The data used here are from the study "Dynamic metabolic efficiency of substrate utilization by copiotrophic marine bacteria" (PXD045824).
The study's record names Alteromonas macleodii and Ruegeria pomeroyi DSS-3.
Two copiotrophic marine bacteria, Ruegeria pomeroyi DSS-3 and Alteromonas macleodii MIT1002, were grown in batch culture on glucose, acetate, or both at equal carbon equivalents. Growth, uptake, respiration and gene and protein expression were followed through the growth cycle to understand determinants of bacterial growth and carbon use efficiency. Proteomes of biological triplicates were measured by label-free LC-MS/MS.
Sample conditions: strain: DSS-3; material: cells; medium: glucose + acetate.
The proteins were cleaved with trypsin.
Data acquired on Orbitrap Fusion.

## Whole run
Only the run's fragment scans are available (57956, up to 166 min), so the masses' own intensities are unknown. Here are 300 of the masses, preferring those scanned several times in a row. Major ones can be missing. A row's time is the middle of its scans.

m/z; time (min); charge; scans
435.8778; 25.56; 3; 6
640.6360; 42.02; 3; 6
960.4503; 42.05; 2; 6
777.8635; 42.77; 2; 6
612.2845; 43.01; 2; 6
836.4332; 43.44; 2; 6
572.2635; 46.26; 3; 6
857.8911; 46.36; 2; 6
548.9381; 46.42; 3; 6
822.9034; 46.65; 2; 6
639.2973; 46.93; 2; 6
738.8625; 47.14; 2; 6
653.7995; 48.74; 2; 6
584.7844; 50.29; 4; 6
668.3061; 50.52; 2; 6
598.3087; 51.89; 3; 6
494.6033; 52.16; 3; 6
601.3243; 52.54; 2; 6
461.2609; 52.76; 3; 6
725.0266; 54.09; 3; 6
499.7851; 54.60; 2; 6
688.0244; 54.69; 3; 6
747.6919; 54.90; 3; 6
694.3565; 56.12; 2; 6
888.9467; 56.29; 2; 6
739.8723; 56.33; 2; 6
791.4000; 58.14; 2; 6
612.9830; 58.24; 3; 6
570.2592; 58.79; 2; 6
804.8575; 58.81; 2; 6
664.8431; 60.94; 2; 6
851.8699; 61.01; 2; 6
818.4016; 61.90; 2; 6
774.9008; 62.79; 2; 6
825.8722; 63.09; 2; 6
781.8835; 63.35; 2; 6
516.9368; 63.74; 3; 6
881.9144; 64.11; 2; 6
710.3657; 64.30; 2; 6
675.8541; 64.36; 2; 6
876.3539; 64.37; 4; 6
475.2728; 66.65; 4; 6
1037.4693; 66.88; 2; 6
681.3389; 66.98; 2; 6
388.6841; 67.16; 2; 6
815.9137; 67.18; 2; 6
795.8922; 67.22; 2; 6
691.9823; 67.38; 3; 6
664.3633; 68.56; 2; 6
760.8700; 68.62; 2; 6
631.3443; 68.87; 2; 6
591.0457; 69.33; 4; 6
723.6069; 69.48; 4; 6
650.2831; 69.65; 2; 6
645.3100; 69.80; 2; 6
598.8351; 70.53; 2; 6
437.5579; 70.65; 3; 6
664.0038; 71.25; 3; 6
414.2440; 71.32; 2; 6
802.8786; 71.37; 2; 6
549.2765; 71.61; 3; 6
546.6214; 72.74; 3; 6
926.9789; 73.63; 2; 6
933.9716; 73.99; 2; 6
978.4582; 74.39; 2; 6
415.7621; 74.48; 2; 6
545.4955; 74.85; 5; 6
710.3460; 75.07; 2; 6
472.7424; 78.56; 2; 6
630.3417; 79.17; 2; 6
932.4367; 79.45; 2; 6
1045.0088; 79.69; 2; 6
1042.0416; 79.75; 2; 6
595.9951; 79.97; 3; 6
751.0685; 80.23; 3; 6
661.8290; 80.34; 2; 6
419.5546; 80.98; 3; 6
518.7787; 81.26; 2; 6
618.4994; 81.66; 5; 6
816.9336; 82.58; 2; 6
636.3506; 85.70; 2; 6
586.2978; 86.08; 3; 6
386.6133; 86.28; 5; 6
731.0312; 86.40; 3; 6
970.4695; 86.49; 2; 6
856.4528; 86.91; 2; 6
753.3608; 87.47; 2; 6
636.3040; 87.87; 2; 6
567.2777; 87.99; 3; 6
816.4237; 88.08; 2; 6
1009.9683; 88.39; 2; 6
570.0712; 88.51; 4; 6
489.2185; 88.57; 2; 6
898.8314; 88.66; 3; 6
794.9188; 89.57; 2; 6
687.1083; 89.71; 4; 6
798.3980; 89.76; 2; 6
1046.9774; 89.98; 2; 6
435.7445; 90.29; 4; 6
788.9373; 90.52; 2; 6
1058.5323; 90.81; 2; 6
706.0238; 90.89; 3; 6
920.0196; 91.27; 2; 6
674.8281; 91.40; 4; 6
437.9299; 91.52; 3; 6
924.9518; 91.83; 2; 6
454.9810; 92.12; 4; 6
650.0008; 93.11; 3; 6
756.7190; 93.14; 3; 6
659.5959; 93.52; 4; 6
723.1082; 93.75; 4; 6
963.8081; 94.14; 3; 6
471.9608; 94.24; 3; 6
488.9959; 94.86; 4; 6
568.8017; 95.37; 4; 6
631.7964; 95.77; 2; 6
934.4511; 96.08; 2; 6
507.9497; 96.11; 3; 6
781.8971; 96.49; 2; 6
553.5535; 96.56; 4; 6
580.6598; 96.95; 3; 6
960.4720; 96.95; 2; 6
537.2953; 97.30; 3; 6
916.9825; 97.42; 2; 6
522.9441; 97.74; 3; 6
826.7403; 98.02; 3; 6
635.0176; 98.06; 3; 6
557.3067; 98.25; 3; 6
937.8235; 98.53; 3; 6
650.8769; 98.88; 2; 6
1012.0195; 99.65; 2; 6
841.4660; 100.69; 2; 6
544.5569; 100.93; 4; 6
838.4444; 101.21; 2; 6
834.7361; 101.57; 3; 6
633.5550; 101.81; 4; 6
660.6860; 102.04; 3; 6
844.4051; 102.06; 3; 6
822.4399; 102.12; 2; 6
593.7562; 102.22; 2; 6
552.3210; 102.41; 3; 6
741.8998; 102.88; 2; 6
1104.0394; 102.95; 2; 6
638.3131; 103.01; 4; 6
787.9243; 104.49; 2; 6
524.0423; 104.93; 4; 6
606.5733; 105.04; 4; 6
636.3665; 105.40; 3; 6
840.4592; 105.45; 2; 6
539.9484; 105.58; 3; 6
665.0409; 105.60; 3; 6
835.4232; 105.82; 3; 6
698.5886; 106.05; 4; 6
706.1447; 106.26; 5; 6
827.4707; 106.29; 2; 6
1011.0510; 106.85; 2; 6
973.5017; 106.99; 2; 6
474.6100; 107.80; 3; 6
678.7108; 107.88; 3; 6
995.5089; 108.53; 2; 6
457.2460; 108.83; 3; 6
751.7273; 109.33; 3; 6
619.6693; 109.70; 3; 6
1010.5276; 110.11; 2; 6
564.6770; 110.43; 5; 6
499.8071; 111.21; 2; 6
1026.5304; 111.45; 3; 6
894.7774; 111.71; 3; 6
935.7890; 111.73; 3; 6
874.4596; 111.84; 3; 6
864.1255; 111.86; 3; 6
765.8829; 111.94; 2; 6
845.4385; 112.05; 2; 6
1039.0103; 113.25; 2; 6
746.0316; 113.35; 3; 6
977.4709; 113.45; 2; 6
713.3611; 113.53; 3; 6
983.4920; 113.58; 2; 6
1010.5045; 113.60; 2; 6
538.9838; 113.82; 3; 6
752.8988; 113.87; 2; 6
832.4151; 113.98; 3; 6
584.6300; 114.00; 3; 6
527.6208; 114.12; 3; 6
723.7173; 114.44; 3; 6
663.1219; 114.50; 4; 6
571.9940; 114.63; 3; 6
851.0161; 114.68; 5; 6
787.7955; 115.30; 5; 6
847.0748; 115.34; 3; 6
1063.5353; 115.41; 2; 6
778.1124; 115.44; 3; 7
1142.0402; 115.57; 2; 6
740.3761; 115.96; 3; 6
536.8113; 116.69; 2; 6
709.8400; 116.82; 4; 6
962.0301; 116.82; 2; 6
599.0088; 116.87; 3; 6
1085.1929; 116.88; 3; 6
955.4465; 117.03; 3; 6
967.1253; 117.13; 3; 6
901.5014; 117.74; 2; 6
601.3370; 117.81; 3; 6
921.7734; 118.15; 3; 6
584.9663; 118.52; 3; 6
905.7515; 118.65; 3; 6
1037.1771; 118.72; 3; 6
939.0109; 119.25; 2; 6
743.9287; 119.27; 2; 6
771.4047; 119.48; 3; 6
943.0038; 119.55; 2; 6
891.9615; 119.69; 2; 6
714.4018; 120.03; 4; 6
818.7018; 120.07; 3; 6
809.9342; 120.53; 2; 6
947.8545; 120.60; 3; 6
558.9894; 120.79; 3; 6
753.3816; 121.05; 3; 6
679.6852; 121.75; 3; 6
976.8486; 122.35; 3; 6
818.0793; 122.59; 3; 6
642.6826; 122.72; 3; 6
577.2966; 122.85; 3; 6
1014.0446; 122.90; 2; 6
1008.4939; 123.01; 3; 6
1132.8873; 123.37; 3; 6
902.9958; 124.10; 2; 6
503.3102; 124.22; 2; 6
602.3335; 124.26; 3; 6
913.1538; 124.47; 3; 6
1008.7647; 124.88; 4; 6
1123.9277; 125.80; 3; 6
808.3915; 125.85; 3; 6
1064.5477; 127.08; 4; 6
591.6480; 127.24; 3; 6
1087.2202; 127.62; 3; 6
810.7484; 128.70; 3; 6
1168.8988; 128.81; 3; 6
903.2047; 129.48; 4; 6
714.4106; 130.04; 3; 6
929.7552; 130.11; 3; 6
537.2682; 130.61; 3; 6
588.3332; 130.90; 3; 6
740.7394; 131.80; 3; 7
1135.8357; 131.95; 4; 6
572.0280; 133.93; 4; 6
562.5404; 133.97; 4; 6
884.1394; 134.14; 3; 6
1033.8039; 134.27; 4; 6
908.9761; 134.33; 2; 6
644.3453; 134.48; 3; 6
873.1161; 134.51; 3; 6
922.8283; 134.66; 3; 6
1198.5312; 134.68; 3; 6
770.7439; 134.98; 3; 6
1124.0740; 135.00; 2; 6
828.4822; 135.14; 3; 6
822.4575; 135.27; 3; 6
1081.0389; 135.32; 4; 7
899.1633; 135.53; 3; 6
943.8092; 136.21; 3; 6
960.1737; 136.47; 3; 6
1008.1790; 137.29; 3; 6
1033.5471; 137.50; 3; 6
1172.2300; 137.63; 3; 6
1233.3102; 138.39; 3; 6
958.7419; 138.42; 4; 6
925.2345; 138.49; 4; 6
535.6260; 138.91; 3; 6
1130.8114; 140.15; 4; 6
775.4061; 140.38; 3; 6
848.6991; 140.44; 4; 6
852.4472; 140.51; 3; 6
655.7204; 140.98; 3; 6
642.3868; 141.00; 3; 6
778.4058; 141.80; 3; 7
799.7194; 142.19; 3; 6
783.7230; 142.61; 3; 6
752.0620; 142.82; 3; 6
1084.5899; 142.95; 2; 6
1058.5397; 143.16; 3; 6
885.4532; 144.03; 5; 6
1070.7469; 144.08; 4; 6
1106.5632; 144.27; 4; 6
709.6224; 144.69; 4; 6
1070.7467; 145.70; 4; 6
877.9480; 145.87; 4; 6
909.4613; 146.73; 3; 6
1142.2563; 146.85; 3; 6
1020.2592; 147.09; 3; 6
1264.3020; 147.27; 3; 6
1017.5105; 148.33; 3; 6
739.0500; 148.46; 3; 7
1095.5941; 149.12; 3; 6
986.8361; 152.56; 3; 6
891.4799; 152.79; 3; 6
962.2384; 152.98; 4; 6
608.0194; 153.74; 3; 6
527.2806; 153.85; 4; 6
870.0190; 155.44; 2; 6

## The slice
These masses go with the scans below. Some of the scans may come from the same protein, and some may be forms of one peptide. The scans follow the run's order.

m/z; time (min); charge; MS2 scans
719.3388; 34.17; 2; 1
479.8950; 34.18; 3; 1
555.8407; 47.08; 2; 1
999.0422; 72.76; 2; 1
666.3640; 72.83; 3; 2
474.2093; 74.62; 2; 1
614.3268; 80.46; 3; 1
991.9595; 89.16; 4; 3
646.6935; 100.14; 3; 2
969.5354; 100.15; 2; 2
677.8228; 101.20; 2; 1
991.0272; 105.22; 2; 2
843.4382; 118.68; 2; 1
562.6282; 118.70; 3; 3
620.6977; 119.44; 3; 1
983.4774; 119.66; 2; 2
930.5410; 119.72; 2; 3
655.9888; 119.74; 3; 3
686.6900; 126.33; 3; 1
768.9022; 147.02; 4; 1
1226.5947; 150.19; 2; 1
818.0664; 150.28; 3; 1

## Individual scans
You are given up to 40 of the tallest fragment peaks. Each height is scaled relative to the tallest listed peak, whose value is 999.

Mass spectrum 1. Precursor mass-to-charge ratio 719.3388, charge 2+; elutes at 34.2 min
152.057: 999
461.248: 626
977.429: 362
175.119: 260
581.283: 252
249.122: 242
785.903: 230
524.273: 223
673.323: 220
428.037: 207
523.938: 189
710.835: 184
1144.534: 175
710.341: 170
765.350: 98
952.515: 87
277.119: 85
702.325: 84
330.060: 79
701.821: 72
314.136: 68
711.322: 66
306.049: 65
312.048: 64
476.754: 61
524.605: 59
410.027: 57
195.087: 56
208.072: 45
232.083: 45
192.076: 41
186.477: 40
Ranking:
1. FETGSSRPDAQSR: probable, 90%
Protein: OmpA domain protein (SPO0055, Q5LWK2)
Peak labels: 175.119 is y1; 249.122 is a2; 277.119 is b2; 461.248 is y4; 581.283 is y11 2+; 673.323 is y6; 765.350 is b7; 977.429 is b9; 1144.534 is y11-NH3

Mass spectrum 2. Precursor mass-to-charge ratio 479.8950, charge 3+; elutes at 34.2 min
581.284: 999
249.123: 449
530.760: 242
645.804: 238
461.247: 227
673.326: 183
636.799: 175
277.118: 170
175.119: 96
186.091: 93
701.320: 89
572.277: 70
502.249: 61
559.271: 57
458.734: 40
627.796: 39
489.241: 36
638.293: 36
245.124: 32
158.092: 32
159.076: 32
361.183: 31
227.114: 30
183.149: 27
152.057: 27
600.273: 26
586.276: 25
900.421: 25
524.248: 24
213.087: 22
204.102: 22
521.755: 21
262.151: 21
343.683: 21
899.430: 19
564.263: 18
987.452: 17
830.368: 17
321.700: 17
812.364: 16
Same neutral mass as scan 1, in a different charge state and at about the same time. The peaks in common include scan 1's b2, y1, y4, y6 and y11 2+.
Ranking:
1. FETGSSRPDAQSR: secure, 99%
Protein: OmpA domain protein (SPO0055, Q5LWK2)
Peak labels: 158.092 is y1-NH3; 159.076 is TG internal; 175.119 is y1; 213.087 is PD internal; 245.124 is y2-NH3; 249.123 is a2; 262.151 is y2; 277.118 is b2; 458.734 is y8 2+; 461.247 is y4; 502.249 is y9 2+; 521.755 is y10-H2O 2+; 530.760 is y10 2+; 572.277 is y11-H2O 2+; 581.284 is y11 2+; 636.799 is y12-H2O 2+; 645.804 is y12 2+; 673.326 is y6; 899.430 is y8-NH3

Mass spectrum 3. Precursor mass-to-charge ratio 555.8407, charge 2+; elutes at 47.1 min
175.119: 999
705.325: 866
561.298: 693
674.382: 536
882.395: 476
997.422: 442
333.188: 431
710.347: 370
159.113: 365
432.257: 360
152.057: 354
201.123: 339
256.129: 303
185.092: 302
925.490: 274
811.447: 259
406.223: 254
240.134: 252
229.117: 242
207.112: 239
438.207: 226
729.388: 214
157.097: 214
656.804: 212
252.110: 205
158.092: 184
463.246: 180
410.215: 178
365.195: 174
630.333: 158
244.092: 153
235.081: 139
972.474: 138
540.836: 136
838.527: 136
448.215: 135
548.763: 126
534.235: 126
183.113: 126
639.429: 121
Ranking:
1. SPAAQIVIRR: probable, 90%
Protein: OmpA domain protein (SPO0055, Q5LWK2)
Peak labels: 157.097 is a2; 158.092 is y1-NH3; 175.119 is y1; 185.092 is b2; 256.129 is b3; 639.429 is y5-NH3; 838.527 is y7-NH3
Probable second peptide in the scan: SVNHILDSAR (2+), giving 333.188 is y3; 438.207 is b4; 448.215 is y4; 561.298 is y5; 674.382 is y6; 811.447 is y7; 925.490 is y8

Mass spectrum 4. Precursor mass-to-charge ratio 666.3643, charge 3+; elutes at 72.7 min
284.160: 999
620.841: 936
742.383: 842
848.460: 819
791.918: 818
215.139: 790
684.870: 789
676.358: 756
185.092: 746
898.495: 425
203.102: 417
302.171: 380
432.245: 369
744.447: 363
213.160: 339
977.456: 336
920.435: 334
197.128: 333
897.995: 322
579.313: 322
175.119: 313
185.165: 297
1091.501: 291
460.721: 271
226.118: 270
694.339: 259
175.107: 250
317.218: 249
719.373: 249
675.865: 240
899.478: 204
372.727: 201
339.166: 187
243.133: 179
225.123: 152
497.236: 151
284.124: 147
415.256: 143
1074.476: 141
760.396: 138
Ranking:
1. TTVLVDQPQVGDSAAALRR: probable, 90%
Protein: Phosphate-specific transport system accessory protein PhoU (phoU, Q5LS18)
Peak labels: 175.107 is a2; 175.119 is y1; 185.092 is b2-H2O; 185.165 is VL-CO internal; 203.102 is b2; 213.160 is VL internal; 226.118 is QP internal; 284.160 is b3-H2O; 302.171 is b3; 372.727 is y7 2+; 415.256 is b4; 497.236 is PQVGD internal; 620.841 is y12 2+; 675.865 is y13-H2O 2+; 676.358 is y13-NH3 2+; 684.870 is y13 2+; 742.383 is y14 2+; 744.447 is y7; 791.918 is y15 2+; 848.460 is y16 2+; 897.995 is y17 2+; 898.495 is y17 2+ isotope

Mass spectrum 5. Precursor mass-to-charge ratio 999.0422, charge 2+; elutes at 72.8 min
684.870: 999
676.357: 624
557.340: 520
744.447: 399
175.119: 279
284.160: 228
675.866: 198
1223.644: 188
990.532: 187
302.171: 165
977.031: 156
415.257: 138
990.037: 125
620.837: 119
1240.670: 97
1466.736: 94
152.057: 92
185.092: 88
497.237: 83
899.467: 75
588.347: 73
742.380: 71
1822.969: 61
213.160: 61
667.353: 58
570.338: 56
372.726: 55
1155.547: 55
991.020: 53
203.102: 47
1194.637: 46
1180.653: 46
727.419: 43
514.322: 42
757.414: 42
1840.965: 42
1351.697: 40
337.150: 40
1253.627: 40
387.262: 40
The same neutral mass as scan 4, at another charge and at about the same time. Recurring here: scan 4's b2, b3, b4, y1, y7, y12 2+, y13 2+ and y14 2+.
Ranking:
1. TTVLVDQPQVGDSAAALRR: probable, 90%
Protein: Phosphate-specific transport system accessory protein PhoU (phoU, Q5LS18)
Peak labels: 175.119 is y1; 185.092 is b2-H2O; 203.102 is b2; 213.160 is VL internal; 284.160 is b3-H2O; 302.171 is b3; 387.262 is a4; 415.257 is b4; 497.237 is PQVGD internal; 514.322 is b5; 620.837 is y12 2+; 675.866 is y13-H2O 2+; 676.357 is y13-NH3 2+; 684.870 is y13 2+; 727.419 is y7-NH3; 742.380 is y14 2+; 744.447 is y7; 757.414 is b7; 899.467 is y9-NH3; 990.037 is prec-H2O 2+; 990.532 is prec-NH3 2+; 1223.644 is y12-NH3; 1240.670 is y12; 1253.627 is b12; 1351.697 is y13-NH3; 1466.736 is y14-NH3; 1822.969 is b18

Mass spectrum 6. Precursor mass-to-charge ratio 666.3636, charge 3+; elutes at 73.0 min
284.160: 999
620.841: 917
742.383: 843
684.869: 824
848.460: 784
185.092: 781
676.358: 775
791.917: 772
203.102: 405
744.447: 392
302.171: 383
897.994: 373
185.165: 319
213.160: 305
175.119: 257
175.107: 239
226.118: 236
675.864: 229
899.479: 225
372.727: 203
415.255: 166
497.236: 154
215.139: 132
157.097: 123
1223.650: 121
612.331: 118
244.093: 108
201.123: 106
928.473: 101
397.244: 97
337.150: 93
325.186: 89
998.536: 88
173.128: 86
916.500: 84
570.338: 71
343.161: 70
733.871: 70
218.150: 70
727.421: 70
The same neutral mass as scan 5, at another charge and at about the same time. Recurring here: scan 5's b2, b3, b4, y1, y7, y12 2+, y13 2+ and y14 2+.
Ranking:
1. TTVLVDQPQVGDSAAALRR: secure, 99%
Protein: Phosphate-specific transport system accessory protein PhoU (phoU, Q5LS18)
Peak labels: 157.097 is VG internal; 173.128 is TV-CO internal; 175.107 is a2; 175.119 is y1; 185.092 is b2-H2O; 185.165 is VL-CO internal; 201.123 is TV internal; 203.102 is b2; 213.160 is VL internal; 226.118 is QP internal; 244.093 is DQ internal; 284.160 is b3-H2O; 302.171 is b3; 325.186 is PQV internal; 343.161 is VDQ internal; 372.727 is y7 2+; 397.244 is b4-H2O; 415.255 is b4; 497.236 is PQVGD internal; 612.331 is y12-NH3 2+; 620.841 is y12 2+; 675.864 is y13-H2O 2+; 676.358 is y13-NH3 2+; 684.869 is y13 2+; 727.421 is y7-NH3; 733.871 is y14-NH3 2+; 742.383 is y14 2+; 744.447 is y7; 791.917 is y15 2+; 848.460 is y16 2+; 897.994 is y17 2+; 916.500 is y9; 998.536 is y10-NH3; 1223.650 is y12-NH3

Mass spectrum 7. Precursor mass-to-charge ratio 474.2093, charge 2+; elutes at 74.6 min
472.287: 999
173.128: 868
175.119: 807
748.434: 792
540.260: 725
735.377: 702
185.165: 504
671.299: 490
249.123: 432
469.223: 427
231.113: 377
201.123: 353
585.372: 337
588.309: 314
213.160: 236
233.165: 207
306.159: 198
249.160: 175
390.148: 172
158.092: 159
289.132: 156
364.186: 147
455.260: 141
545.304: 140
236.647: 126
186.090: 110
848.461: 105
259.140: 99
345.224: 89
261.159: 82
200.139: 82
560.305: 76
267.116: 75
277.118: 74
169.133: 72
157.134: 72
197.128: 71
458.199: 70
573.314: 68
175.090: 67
Ranking:
1. EFMAYMR: secure, 99%
Protein: OmpA domain protein (SPO0055, Q5LWK2)
Peak labels: 158.092 is y1-NH3; 175.119 is y1; 249.123 is a2; 277.118 is b2; 289.132 is y2-NH3; 306.159 is y2; 390.148 is b3-H2O; 469.223 is y3; 540.260 is y4; 671.299 is y5
Probable second peptide in the scan: SLYLPVTR (2+), giving 201.123 is b2; 364.186 is b3; 472.287 is y4; 585.372 is y5; 748.434 is y6

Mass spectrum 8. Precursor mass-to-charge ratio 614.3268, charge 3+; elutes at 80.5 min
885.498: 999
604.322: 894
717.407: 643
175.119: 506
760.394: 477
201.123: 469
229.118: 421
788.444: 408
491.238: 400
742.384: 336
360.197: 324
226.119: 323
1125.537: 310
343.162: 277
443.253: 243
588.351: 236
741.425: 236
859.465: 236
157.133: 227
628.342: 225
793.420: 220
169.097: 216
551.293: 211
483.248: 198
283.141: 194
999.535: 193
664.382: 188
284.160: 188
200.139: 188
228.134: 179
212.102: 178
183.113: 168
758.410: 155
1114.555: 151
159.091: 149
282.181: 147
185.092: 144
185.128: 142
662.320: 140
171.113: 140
Ranking:
1. TTVLVDQPQVGDSAAALR: uncertain, 60%
Protein: Phosphate-specific transport system accessory protein PhoU (phoU, Q5LS18), if the peptide is right
Peak labels: 175.119 is y1; 185.092 is b2-H2O; 284.160 is b3-H2O; 588.351 is y6; 742.384 is y8-H2O; 760.394 is y8; 859.465 is y9
Probable second peptide in the scan: LDNPAILMGQR (2+), giving 229.118 is b2; 343.162 is b3; 360.197 is y3; 491.238 is y4; 604.322 is y5; 717.407 is y6; 788.444 is y7; 885.498 is y8; 999.535 is y9

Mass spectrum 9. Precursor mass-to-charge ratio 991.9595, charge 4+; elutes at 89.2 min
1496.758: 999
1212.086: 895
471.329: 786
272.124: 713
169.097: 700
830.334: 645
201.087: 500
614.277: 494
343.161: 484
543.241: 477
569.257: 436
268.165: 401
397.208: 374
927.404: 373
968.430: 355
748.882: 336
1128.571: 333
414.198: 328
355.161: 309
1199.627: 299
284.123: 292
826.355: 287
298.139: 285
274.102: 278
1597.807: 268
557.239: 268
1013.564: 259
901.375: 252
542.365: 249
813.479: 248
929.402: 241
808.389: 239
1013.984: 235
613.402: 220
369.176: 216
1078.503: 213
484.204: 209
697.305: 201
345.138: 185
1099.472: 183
Ranking: unidentified

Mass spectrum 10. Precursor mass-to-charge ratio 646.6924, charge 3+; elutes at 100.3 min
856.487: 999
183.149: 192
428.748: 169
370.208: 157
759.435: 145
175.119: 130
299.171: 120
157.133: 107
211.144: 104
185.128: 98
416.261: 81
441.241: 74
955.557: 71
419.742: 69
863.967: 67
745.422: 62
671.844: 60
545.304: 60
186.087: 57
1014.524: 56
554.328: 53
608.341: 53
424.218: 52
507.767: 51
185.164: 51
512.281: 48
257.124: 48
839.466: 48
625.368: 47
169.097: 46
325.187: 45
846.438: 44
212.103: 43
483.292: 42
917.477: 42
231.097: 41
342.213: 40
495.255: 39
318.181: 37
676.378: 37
Ranking:
1. LANAIAAAGTEVPLTELQR: secure, 99%
Protein: OmpA domain protein (SPO0055, Q5LWK2)
Peak labels: 157.133 is a2; 175.119 is y1; 183.149 is PL-CO internal; 185.128 is b2; 186.087 is AN internal; 211.144 is PL internal; 231.097 is TE internal; 257.124 is ANA internal; 299.171 is b3; 342.213 is a4; 370.208 is b4; 416.261 is y3; 419.742 is y7-H2O 2+; 428.748 is y7 2+; 483.292 is b5; 545.304 is y4; 554.328 is b6; 608.341 is b7-NH3; 625.368 is b7; 759.435 is y6; 839.466 is y7-NH3; 856.487 is y7; 955.557 is y8

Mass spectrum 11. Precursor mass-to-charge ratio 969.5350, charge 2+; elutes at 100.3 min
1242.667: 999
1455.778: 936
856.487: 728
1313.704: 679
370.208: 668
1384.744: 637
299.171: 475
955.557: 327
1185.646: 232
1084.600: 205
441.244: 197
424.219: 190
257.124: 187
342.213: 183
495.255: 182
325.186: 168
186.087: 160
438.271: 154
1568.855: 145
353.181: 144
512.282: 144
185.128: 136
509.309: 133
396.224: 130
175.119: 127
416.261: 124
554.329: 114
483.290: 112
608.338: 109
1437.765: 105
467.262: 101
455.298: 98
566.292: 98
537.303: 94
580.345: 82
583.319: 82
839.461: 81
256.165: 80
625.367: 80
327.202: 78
Same neutral mass as scan 10, in a different charge state and at about the same time. Shared peaks include scan 10's b4, b5, b6, b7, y1, y3, y7 and y8.
Ranking:
1. LANAIAAAGTEVPLTELQR: secure, 99%
Protein: OmpA domain protein (SPO0055, Q5LWK2)
Peak labels: 175.119 is y1; 185.128 is b2; 186.087 is AN internal; 256.165 is AIA internal; 257.124 is ANA internal; 299.171 is b3; 327.202 is AIAA internal; 342.213 is a4; 353.181 is b4-NH3; 370.208 is b4; 416.261 is y3; 455.298 is a5; 483.290 is b5; 537.303 is b6-NH3; 554.329 is b6; 608.338 is b7-NH3; 625.367 is b7; 839.461 is y7-NH3; 856.487 is y7; 955.557 is y8; 1084.600 is y9; 1185.646 is y10; 1242.667 is y11; 1313.704 is y12; 1384.744 is y13; 1437.765 is y14-H2O; 1455.778 is y14; 1568.855 is y15

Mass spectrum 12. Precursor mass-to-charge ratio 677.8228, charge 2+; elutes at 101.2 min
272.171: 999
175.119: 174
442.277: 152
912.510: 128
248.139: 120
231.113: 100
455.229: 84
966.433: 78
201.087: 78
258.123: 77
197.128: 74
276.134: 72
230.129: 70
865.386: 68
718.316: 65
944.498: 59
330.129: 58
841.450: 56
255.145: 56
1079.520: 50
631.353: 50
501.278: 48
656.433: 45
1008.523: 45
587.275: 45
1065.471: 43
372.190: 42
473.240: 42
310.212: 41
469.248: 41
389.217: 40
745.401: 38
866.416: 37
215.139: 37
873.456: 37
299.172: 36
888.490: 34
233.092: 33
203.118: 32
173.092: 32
Ranking:
1. QFLTFMAEDPR: probable, 90%
Protein: Phosphate-specific transport system accessory protein PhoU (phoU, Q5LS18)
Peak labels: 173.092 is AE-CO internal; 175.119 is y1; 197.128 is LT-H2O internal; 201.087 is AE internal; 215.139 is LT internal; 248.139 is a2; 255.145 is y2-NH3; 258.123 is b2-H2O; 272.171 is y2; 276.134 is b2; 372.190 is b3-NH3; 389.217 is b3; 473.240 is b4-NH3; 587.275 is y5; 718.316 is y6; 865.386 is y7; 966.433 is y8; 1065.471 is b9-H2O; 1079.520 is y9

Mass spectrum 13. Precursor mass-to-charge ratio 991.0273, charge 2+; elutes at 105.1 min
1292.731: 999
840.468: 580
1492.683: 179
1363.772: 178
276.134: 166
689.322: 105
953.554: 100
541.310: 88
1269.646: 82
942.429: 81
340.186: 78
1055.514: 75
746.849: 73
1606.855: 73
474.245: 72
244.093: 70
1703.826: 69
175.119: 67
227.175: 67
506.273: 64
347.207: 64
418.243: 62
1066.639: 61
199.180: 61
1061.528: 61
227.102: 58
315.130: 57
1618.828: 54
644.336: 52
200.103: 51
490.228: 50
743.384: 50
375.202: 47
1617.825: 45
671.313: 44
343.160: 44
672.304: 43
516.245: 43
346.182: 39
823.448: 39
Ranking:
1. AGFVDQAPELIPVAVQGNR: secure, 99%
Protein: OmpA domain protein (SPO0055, Q5LWK2)
Peak labels: 175.119 is y1; 199.180 is LI-CO internal; 200.103 is QA internal; 227.102 is PE internal; 227.175 is LI internal; 244.093 is DQ internal; 276.134 is b3; 315.130 is DQA internal; 340.186 is PEL internal; 343.160 is VDQ internal; 346.182 is y3; 347.207 is a4; 375.202 is b4; 474.245 is y4; 490.228 is b5; 671.313 is b7-H2O; 672.304 is b7-NH3; 689.322 is b7; 823.448 is y8-NH3; 840.468 is y8; 953.554 is y9; 1066.639 is y10; 1292.731 is y12; 1363.772 is y13; 1606.855 is y15; 1618.828 is b16-NH3

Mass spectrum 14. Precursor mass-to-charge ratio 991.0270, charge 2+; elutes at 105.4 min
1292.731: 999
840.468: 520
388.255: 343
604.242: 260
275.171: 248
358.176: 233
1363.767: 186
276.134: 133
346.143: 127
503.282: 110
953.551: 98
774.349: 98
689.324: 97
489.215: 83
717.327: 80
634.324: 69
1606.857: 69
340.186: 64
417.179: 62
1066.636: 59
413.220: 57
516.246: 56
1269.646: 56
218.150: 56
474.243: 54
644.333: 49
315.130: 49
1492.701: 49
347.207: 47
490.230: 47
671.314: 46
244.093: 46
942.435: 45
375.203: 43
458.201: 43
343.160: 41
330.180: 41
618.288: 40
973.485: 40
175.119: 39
The same precursor as scan 13 and at about the same time. Shared peaks include that scan's y1, y4, y8, y9, y10, y12, y13 and y15.
Ranking:
1. AGFVDQAPELIPVAVQGNR: secure, 99%
Protein: OmpA domain protein (SPO0055, Q5LWK2)
Peak labels: 175.119 is y1; 244.093 is DQ internal; 276.134 is b3; 315.130 is DQA internal; 340.186 is PEL internal; 343.160 is VDQ internal; 347.207 is a4; 375.203 is b4; 474.243 is y4; 490.230 is b5; 618.288 is b6; 671.314 is b7-H2O; 689.324 is b7; 840.468 is y8; 953.551 is y9; 1066.636 is y10; 1292.731 is y12; 1363.767 is y13; 1606.857 is y15

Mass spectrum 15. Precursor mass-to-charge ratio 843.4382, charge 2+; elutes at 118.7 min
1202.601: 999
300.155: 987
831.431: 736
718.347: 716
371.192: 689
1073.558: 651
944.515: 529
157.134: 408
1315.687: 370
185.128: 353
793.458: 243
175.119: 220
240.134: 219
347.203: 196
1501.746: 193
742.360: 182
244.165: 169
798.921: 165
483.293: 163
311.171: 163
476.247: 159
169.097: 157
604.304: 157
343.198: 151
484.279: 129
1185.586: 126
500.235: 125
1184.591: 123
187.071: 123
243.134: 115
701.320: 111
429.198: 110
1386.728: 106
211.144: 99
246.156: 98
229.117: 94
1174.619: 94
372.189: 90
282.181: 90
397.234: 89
Ranking:
1. AIDALEELINQETAR: secure, 99%
Protein: Phosphate-specific transport system accessory protein PhoU (phoU, Q5LS18)
Peak labels: 157.134 is a2; 175.119 is y1; 185.128 is b2; 187.071 is DA internal; 229.117 is ID internal; 243.134 is LE internal; 246.156 is y2; 300.155 is b3; 343.198 is a4; 347.203 is y3; 371.192 is b4; 429.198 is DALE internal; 476.247 is y4; 484.279 is b5; 604.304 is y5; 701.320 is y6-NH3; 718.347 is y6; 742.360 is b7; 798.921 is y14-H2O 2+; 831.431 is y7; 944.515 is y8; 1073.558 is y9; 1184.591 is y10-H2O; 1185.586 is y10-H2O isotope; 1202.601 is y10; 1315.687 is y11; 1386.728 is y12; 1501.746 is y13

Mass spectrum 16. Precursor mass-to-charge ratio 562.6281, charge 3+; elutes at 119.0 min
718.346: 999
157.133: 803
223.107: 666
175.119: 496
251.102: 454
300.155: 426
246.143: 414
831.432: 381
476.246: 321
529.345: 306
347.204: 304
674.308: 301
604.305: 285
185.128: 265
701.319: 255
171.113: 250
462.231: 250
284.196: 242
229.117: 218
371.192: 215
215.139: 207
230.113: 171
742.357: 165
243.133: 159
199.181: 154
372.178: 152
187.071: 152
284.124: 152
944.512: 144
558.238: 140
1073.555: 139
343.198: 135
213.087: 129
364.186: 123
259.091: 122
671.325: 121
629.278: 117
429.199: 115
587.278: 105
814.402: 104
Same neutral mass as scan 15, at another charge and at about the same time. Recurring here: scan 15's y1, y3, y4, y5, y6, y7, y8 and y9.
Ranking:
1. AIDALEELINQETAR: secure, 99%
Protein: Phosphate-specific transport system accessory protein PhoU (phoU, Q5LS18)
Peak labels: 157.133 is a2; 175.119 is y1; 185.128 is b2; 187.071 is DA internal; 215.139 is LE-CO internal; 229.117 is ID internal; 230.113 is y4-NH3 2+; 243.133 is LE internal; 259.091 is EE internal; 300.155 is b3; 343.198 is a4; 347.204 is y3; 371.192 is b4; 372.178 is LEE internal; 429.199 is DALE internal; 476.246 is y4; 587.278 is y5-NH3; 604.305 is y5; 701.319 is y6-NH3; 718.346 is y6; 742.357 is b7; 814.402 is y7-NH3; 831.432 is y7; 944.512 is y8; 1073.555 is y9

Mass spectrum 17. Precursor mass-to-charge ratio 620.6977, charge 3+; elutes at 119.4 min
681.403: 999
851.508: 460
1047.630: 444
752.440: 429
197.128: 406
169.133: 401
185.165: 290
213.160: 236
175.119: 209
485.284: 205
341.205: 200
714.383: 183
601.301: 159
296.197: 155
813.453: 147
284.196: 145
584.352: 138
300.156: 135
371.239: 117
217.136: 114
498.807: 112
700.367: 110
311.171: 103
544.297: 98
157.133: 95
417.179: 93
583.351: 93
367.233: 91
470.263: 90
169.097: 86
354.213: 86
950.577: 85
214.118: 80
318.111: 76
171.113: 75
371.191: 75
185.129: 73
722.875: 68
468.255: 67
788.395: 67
Ranking:
1. VLALDAMVPVVAPVNPVR: secure, 99%
Protein: OmpA domain protein (SPO0055, Q5LWK2)
Peak labels: 157.133 is LA-CO internal; 169.097 is AP internal; 169.133 is VP-CO internal; 171.113 is VA internal; 175.119 is y1; 185.129 is LA internal; 185.165 is a2; 197.128 is VP internal; 213.160 is b2; 214.118 is VN internal; 284.196 is b3; 296.197 is VPV internal; 300.156 is ALD internal; 311.171 is PVN internal; 318.111 is DAM internal; 341.205 is y6 2+; 354.213 is y3-NH3; 367.233 is PVVA internal; 371.191 is ALDA internal; 371.239 is y3; 417.179 is DAMV internal; 468.255 is y4-NH3; 485.284 is y4; 584.352 is y5; 681.403 is y6; 714.383 is b7; 752.440 is y7; 813.453 is b8; 851.508 is y8; 950.577 is y9; 1047.630 is y10

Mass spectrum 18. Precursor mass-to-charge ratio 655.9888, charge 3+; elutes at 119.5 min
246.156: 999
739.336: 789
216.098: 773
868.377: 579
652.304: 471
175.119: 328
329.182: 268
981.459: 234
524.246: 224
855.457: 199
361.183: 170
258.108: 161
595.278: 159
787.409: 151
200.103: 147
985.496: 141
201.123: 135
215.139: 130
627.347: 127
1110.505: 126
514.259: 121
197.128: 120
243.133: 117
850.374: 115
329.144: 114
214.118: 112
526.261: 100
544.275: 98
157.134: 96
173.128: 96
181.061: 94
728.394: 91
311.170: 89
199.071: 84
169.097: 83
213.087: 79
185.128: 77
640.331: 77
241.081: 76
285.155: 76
Ranking:
1. TNISQLAQELESGAYDAR: secure, 99%
Protein: OmpA domain protein (SPO0055, Q5LWK2)
Peak labels: 157.134 is LA-CO internal; 173.128 is IS-CO internal; 175.119 is y1; 185.128 is LA internal; 199.071 is b2-NH3; 200.103 is AQ internal; 201.123 is IS internal; 215.139 is EL-CO internal; 216.098 is b2; 243.133 is EL internal; 246.156 is y2; 258.108 is QE internal; 311.170 is b3-H2O; 329.144 is AQE internal; 329.182 is b3; 361.183 is y3; 524.246 is y4; 526.261 is b5-H2O; 544.275 is b5; 595.278 is y5; 640.331 is b6-NH3; 652.304 is y6; 728.394 is b7; 739.336 is y7; 850.374 is y8-H2O; 868.377 is y8; 981.459 is y9; 985.496 is b9; 1110.505 is y10

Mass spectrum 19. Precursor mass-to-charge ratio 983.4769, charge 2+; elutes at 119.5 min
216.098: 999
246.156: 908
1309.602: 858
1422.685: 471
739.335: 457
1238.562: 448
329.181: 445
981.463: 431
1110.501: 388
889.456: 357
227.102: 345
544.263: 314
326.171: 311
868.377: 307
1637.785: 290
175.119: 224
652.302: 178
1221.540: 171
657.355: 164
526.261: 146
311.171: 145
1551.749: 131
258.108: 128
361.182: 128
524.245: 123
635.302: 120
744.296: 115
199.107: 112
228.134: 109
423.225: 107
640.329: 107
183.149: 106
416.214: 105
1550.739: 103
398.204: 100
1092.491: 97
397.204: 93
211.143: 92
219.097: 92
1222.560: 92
The same neutral mass as scan 18, at another charge and at about the same time. Shared peaks include that scan's y2, y3, y4, y6, y7, y8, y9 and y10.
Ranking:
1. TNISQLAQELESGAYDAR: secure, 99%
Protein: OmpA domain protein (SPO0055, Q5LWK2)
Peak labels: 175.119 is y1; 216.098 is b2; 228.134 is NI internal; 246.156 is y2; 258.108 is QE internal; 311.171 is b3-H2O; 329.181 is b3; 361.182 is y3; 398.204 is b4-H2O; 416.214 is b4; 524.245 is y4; 526.261 is b5-H2O; 640.329 is b6-NH3; 652.302 is y6; 657.355 is b6; 739.335 is y7; 868.377 is y8; 981.463 is y9; 1092.491 is y10-H2O; 1110.501 is y10; 1221.540 is y11-NH3; 1238.562 is y11; 1309.602 is y12; 1422.685 is y13; 1550.739 is y14; 1551.749 is y14 isotope; 1637.785 is y15

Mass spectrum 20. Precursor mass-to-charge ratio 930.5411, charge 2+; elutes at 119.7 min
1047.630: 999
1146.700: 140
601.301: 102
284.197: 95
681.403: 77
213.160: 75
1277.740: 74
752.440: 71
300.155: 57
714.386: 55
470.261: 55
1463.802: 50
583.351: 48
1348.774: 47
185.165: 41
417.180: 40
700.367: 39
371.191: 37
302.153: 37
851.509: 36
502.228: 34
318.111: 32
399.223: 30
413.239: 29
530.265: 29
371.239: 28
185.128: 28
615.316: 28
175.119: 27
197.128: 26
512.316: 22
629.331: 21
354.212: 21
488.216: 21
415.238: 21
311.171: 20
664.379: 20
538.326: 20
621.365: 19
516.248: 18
Same neutral mass as scan 17, at another charge and at about the same time. The peaks in common include scan 17's b3, b7, y1, y3, y6, y7, y8 and y10.
Ranking:
1. VLALDAMVPVVAPVNPVR: secure, 99%
Protein: OmpA domain protein (SPO0055, Q5LWK2)
Peak labels: 175.119 is y1; 185.128 is LA internal; 185.165 is a2; 197.128 is VP internal; 213.160 is b2; 284.197 is b3; 300.155 is ALD internal; 302.153 is AMV internal; 311.171 is PVN internal; 318.111 is DAM internal; 354.212 is y3-NH3; 371.191 is ALDA internal; 371.239 is y3; 413.239 is LALD internal; 417.180 is DAMV internal; 664.379 is y6-NH3; 681.403 is y6; 714.386 is b7; 752.440 is y7; 851.509 is y8; 1047.630 is y10; 1146.700 is y11; 1277.740 is y12; 1348.774 is y13; 1463.802 is y14

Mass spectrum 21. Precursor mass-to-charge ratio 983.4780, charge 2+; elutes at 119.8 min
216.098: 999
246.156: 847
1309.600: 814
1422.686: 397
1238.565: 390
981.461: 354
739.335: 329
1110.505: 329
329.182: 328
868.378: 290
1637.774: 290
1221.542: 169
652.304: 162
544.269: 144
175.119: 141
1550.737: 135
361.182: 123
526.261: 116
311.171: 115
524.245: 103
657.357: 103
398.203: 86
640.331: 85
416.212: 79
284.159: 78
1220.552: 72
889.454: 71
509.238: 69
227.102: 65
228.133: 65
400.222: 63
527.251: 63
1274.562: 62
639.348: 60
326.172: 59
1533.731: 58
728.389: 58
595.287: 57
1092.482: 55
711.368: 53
The same precursor as scan 19 and at about the same time. Recurring here: scan 19's y8, y9, y10, y11, y12, y13, y14 and y15.
Ranking:
1. TNISQLAQELESGAYDAR: secure, 99%
Protein: OmpA domain protein (SPO0055, Q5LWK2)
Peak labels: 175.119 is y1; 216.098 is b2; 228.133 is NI internal; 246.156 is y2; 311.171 is b3-H2O; 329.182 is b3; 361.182 is y3; 398.203 is b4-H2O; 416.212 is b4; 524.245 is y4; 526.261 is b5-H2O; 544.269 is b5; 595.287 is y5; 639.348 is b6-H2O; 640.331 is b6-NH3; 652.304 is y6; 657.357 is b6; 711.368 is b7-NH3; 728.389 is b7; 739.335 is y7; 868.378 is y8; 981.461 is y9; 1110.505 is y10; 1220.552 is y11-H2O; 1221.542 is y11-NH3; 1238.565 is y11; 1309.600 is y12; 1422.686 is y13; 1550.737 is y14; 1637.774 is y15

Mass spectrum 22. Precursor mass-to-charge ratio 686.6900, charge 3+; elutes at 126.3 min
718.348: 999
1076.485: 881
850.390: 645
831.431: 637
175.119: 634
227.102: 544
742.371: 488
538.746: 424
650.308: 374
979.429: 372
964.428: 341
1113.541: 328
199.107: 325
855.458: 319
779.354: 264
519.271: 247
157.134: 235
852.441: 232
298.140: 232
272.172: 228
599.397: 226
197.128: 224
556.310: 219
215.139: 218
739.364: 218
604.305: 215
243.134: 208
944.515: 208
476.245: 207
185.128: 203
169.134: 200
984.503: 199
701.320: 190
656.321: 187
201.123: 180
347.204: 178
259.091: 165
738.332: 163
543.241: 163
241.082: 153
Ranking:
1. AGDKAIDALEELINQETAR with an M+1 precursor: secure, 99%
Protein: Phosphate-specific transport system accessory protein PhoU (phoU, Q5LS18)
Peak labels: 175.119 is y1; 347.204 is y3; 476.245 is y4; 556.310 is b6; 604.305 is y5; 701.320 is y6-NH3; 718.348 is y6; 742.371 is b8; 831.431 is y7; 855.458 is b9; 944.515 is y8; 984.503 is b10; 1113.541 is b11

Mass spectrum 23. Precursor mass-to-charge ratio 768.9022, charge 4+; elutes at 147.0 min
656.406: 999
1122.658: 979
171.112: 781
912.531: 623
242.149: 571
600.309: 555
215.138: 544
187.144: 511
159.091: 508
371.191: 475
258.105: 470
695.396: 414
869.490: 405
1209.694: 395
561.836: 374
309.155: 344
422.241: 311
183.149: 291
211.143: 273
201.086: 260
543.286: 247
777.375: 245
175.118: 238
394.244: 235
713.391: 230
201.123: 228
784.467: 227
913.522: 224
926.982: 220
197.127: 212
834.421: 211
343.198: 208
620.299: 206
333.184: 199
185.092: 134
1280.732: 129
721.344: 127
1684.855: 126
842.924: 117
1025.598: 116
Ranking: unassigned

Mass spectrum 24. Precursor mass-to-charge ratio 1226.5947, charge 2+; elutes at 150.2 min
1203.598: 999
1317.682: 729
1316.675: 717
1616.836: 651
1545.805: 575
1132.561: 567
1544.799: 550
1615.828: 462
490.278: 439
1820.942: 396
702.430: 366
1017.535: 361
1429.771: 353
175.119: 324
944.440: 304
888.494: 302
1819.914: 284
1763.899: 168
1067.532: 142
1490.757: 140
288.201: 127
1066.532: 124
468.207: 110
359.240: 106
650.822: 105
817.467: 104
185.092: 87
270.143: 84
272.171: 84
Ranking:
1. VSTTDEGFADLLADEADLVMALR: secure, 99%
Protein: OmpA domain protein (SPO0055, Q5LWK2)
Peak labels: 175.119 is y1; 270.143 is b3-H2O; 288.201 is y2; 359.240 is y3; 490.278 is y4; 702.430 is y6; 817.467 is y7; 888.494 is y8; 1017.535 is y9; 1132.561 is y10; 1203.598 is y11; 1316.675 is y12; 1317.682 is y12 isotope; 1429.771 is y13; 1544.799 is y14; 1545.805 is y14 isotope; 1615.828 is y15; 1616.836 is y15 isotope; 1819.914 is y17

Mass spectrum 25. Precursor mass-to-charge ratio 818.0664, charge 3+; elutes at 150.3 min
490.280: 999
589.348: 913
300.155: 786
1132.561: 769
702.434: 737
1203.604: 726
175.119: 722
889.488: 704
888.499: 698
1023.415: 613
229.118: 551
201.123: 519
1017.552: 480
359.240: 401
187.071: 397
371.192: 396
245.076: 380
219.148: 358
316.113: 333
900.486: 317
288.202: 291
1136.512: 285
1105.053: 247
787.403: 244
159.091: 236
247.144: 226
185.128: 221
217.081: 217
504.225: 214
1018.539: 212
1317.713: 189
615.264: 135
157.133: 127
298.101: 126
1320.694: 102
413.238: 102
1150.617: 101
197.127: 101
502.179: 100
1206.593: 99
Same neutral mass as scan 24, in a different charge state and at about the same time. Shared peaks include that scan's y2, y3, y4, y6, y8, y9, y10 and y11.
Ranking:
1. VSTTDEGFADLLADEADLVMALR: secure, 99%
Protein: OmpA domain protein (SPO0055, Q5LWK2)
Peak labels: 157.133 is LA-CO internal; 175.119 is y1; 185.128 is LA internal; 187.071 is EG internal; 201.123 is DL-CO internal; 217.081 is TD internal; 229.118 is DL internal; 245.076 is DE internal; 288.202 is y2; 298.101 is ADE-H2O internal; 300.155 is ADL internal; 316.113 is ADE internal; 359.240 is y3; 371.192 is b4-H2O; 413.238 is ADLL internal; 490.280 is y4; 504.225 is b5; 589.348 is y5; 615.264 is b6-H2O; 702.434 is y6; 888.499 is y8; 1017.552 is y9; 1023.415 is b10; 1132.561 is y10; 1136.512 is b11; 1203.604 is y11

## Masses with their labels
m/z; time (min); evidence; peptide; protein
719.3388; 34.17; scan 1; FETGSSRPDAQSR; OmpA domain protein (Q5LWK2)
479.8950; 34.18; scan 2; FETGSSRPDAQSR; OmpA domain protein (Q5LWK2)
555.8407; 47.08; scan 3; SPAAQIVIRR; OmpA domain protein (Q5LWK2)
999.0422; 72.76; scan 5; TTVLVDQPQVGDSAAALRR; phoU
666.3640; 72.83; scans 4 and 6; TTVLVDQPQVGDSAAALRR; phoU
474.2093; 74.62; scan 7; EFMAYMR; OmpA domain protein (Q5LWK2)
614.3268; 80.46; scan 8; TTVLVDQPQVGDSAAALR (uncertain); phoU, if the peptide is right
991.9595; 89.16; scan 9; unlabelled; -
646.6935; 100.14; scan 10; LANAIAAAGTEVPLTELQR; OmpA domain protein (Q5LWK2)
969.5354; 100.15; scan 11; LANAIAAAGTEVPLTELQR; OmpA domain protein (Q5LWK2)
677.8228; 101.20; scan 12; QFLTFMAEDPR; phoU
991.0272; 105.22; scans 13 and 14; AGFVDQAPELIPVAVQGNR; OmpA domain protein (Q5LWK2)
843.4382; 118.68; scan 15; AIDALEELINQETAR; phoU
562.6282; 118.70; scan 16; AIDALEELINQETAR; phoU
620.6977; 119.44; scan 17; VLALDAMVPVVAPVNPVR; OmpA domain protein (Q5LWK2)
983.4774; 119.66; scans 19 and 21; TNISQLAQELESGAYDAR; OmpA domain protein (Q5LWK2)
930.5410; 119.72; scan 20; VLALDAMVPVVAPVNPVR; OmpA domain protein (Q5LWK2)
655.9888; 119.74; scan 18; TNISQLAQELESGAYDAR; OmpA domain protein (Q5LWK2)
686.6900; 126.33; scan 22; AGDKAIDALEELINQETAR with an M+1 precursor; phoU
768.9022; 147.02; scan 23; unlabelled; -
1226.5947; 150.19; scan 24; VSTTDEGFADLLADEADLVMALR; OmpA domain protein (Q5LWK2)
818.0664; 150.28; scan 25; VSTTDEGFADLLADEADLVMALR; OmpA domain protein (Q5LWK2)

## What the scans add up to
- Scans 1, 2, 3, 7, 10, 11, 13, 14, 17, 18, 19, 20, 21, 24 and 25: 8 peptides of OmpA domain protein (SPO0055, Q5LWK2). These scans cover residues 139-161, 187-204, 340-394 and 411-441 of its 518 residues.
- Scans 4, 5, 6, 12, 15, 16 and 22: 4 peptides of Phosphate-specific transport system accessory protein PhoU (phoU, Q5LS18). These scans cover residues 52-70, 109-127 and 171-181 of its 233 residues. Scan 8 may belong here too.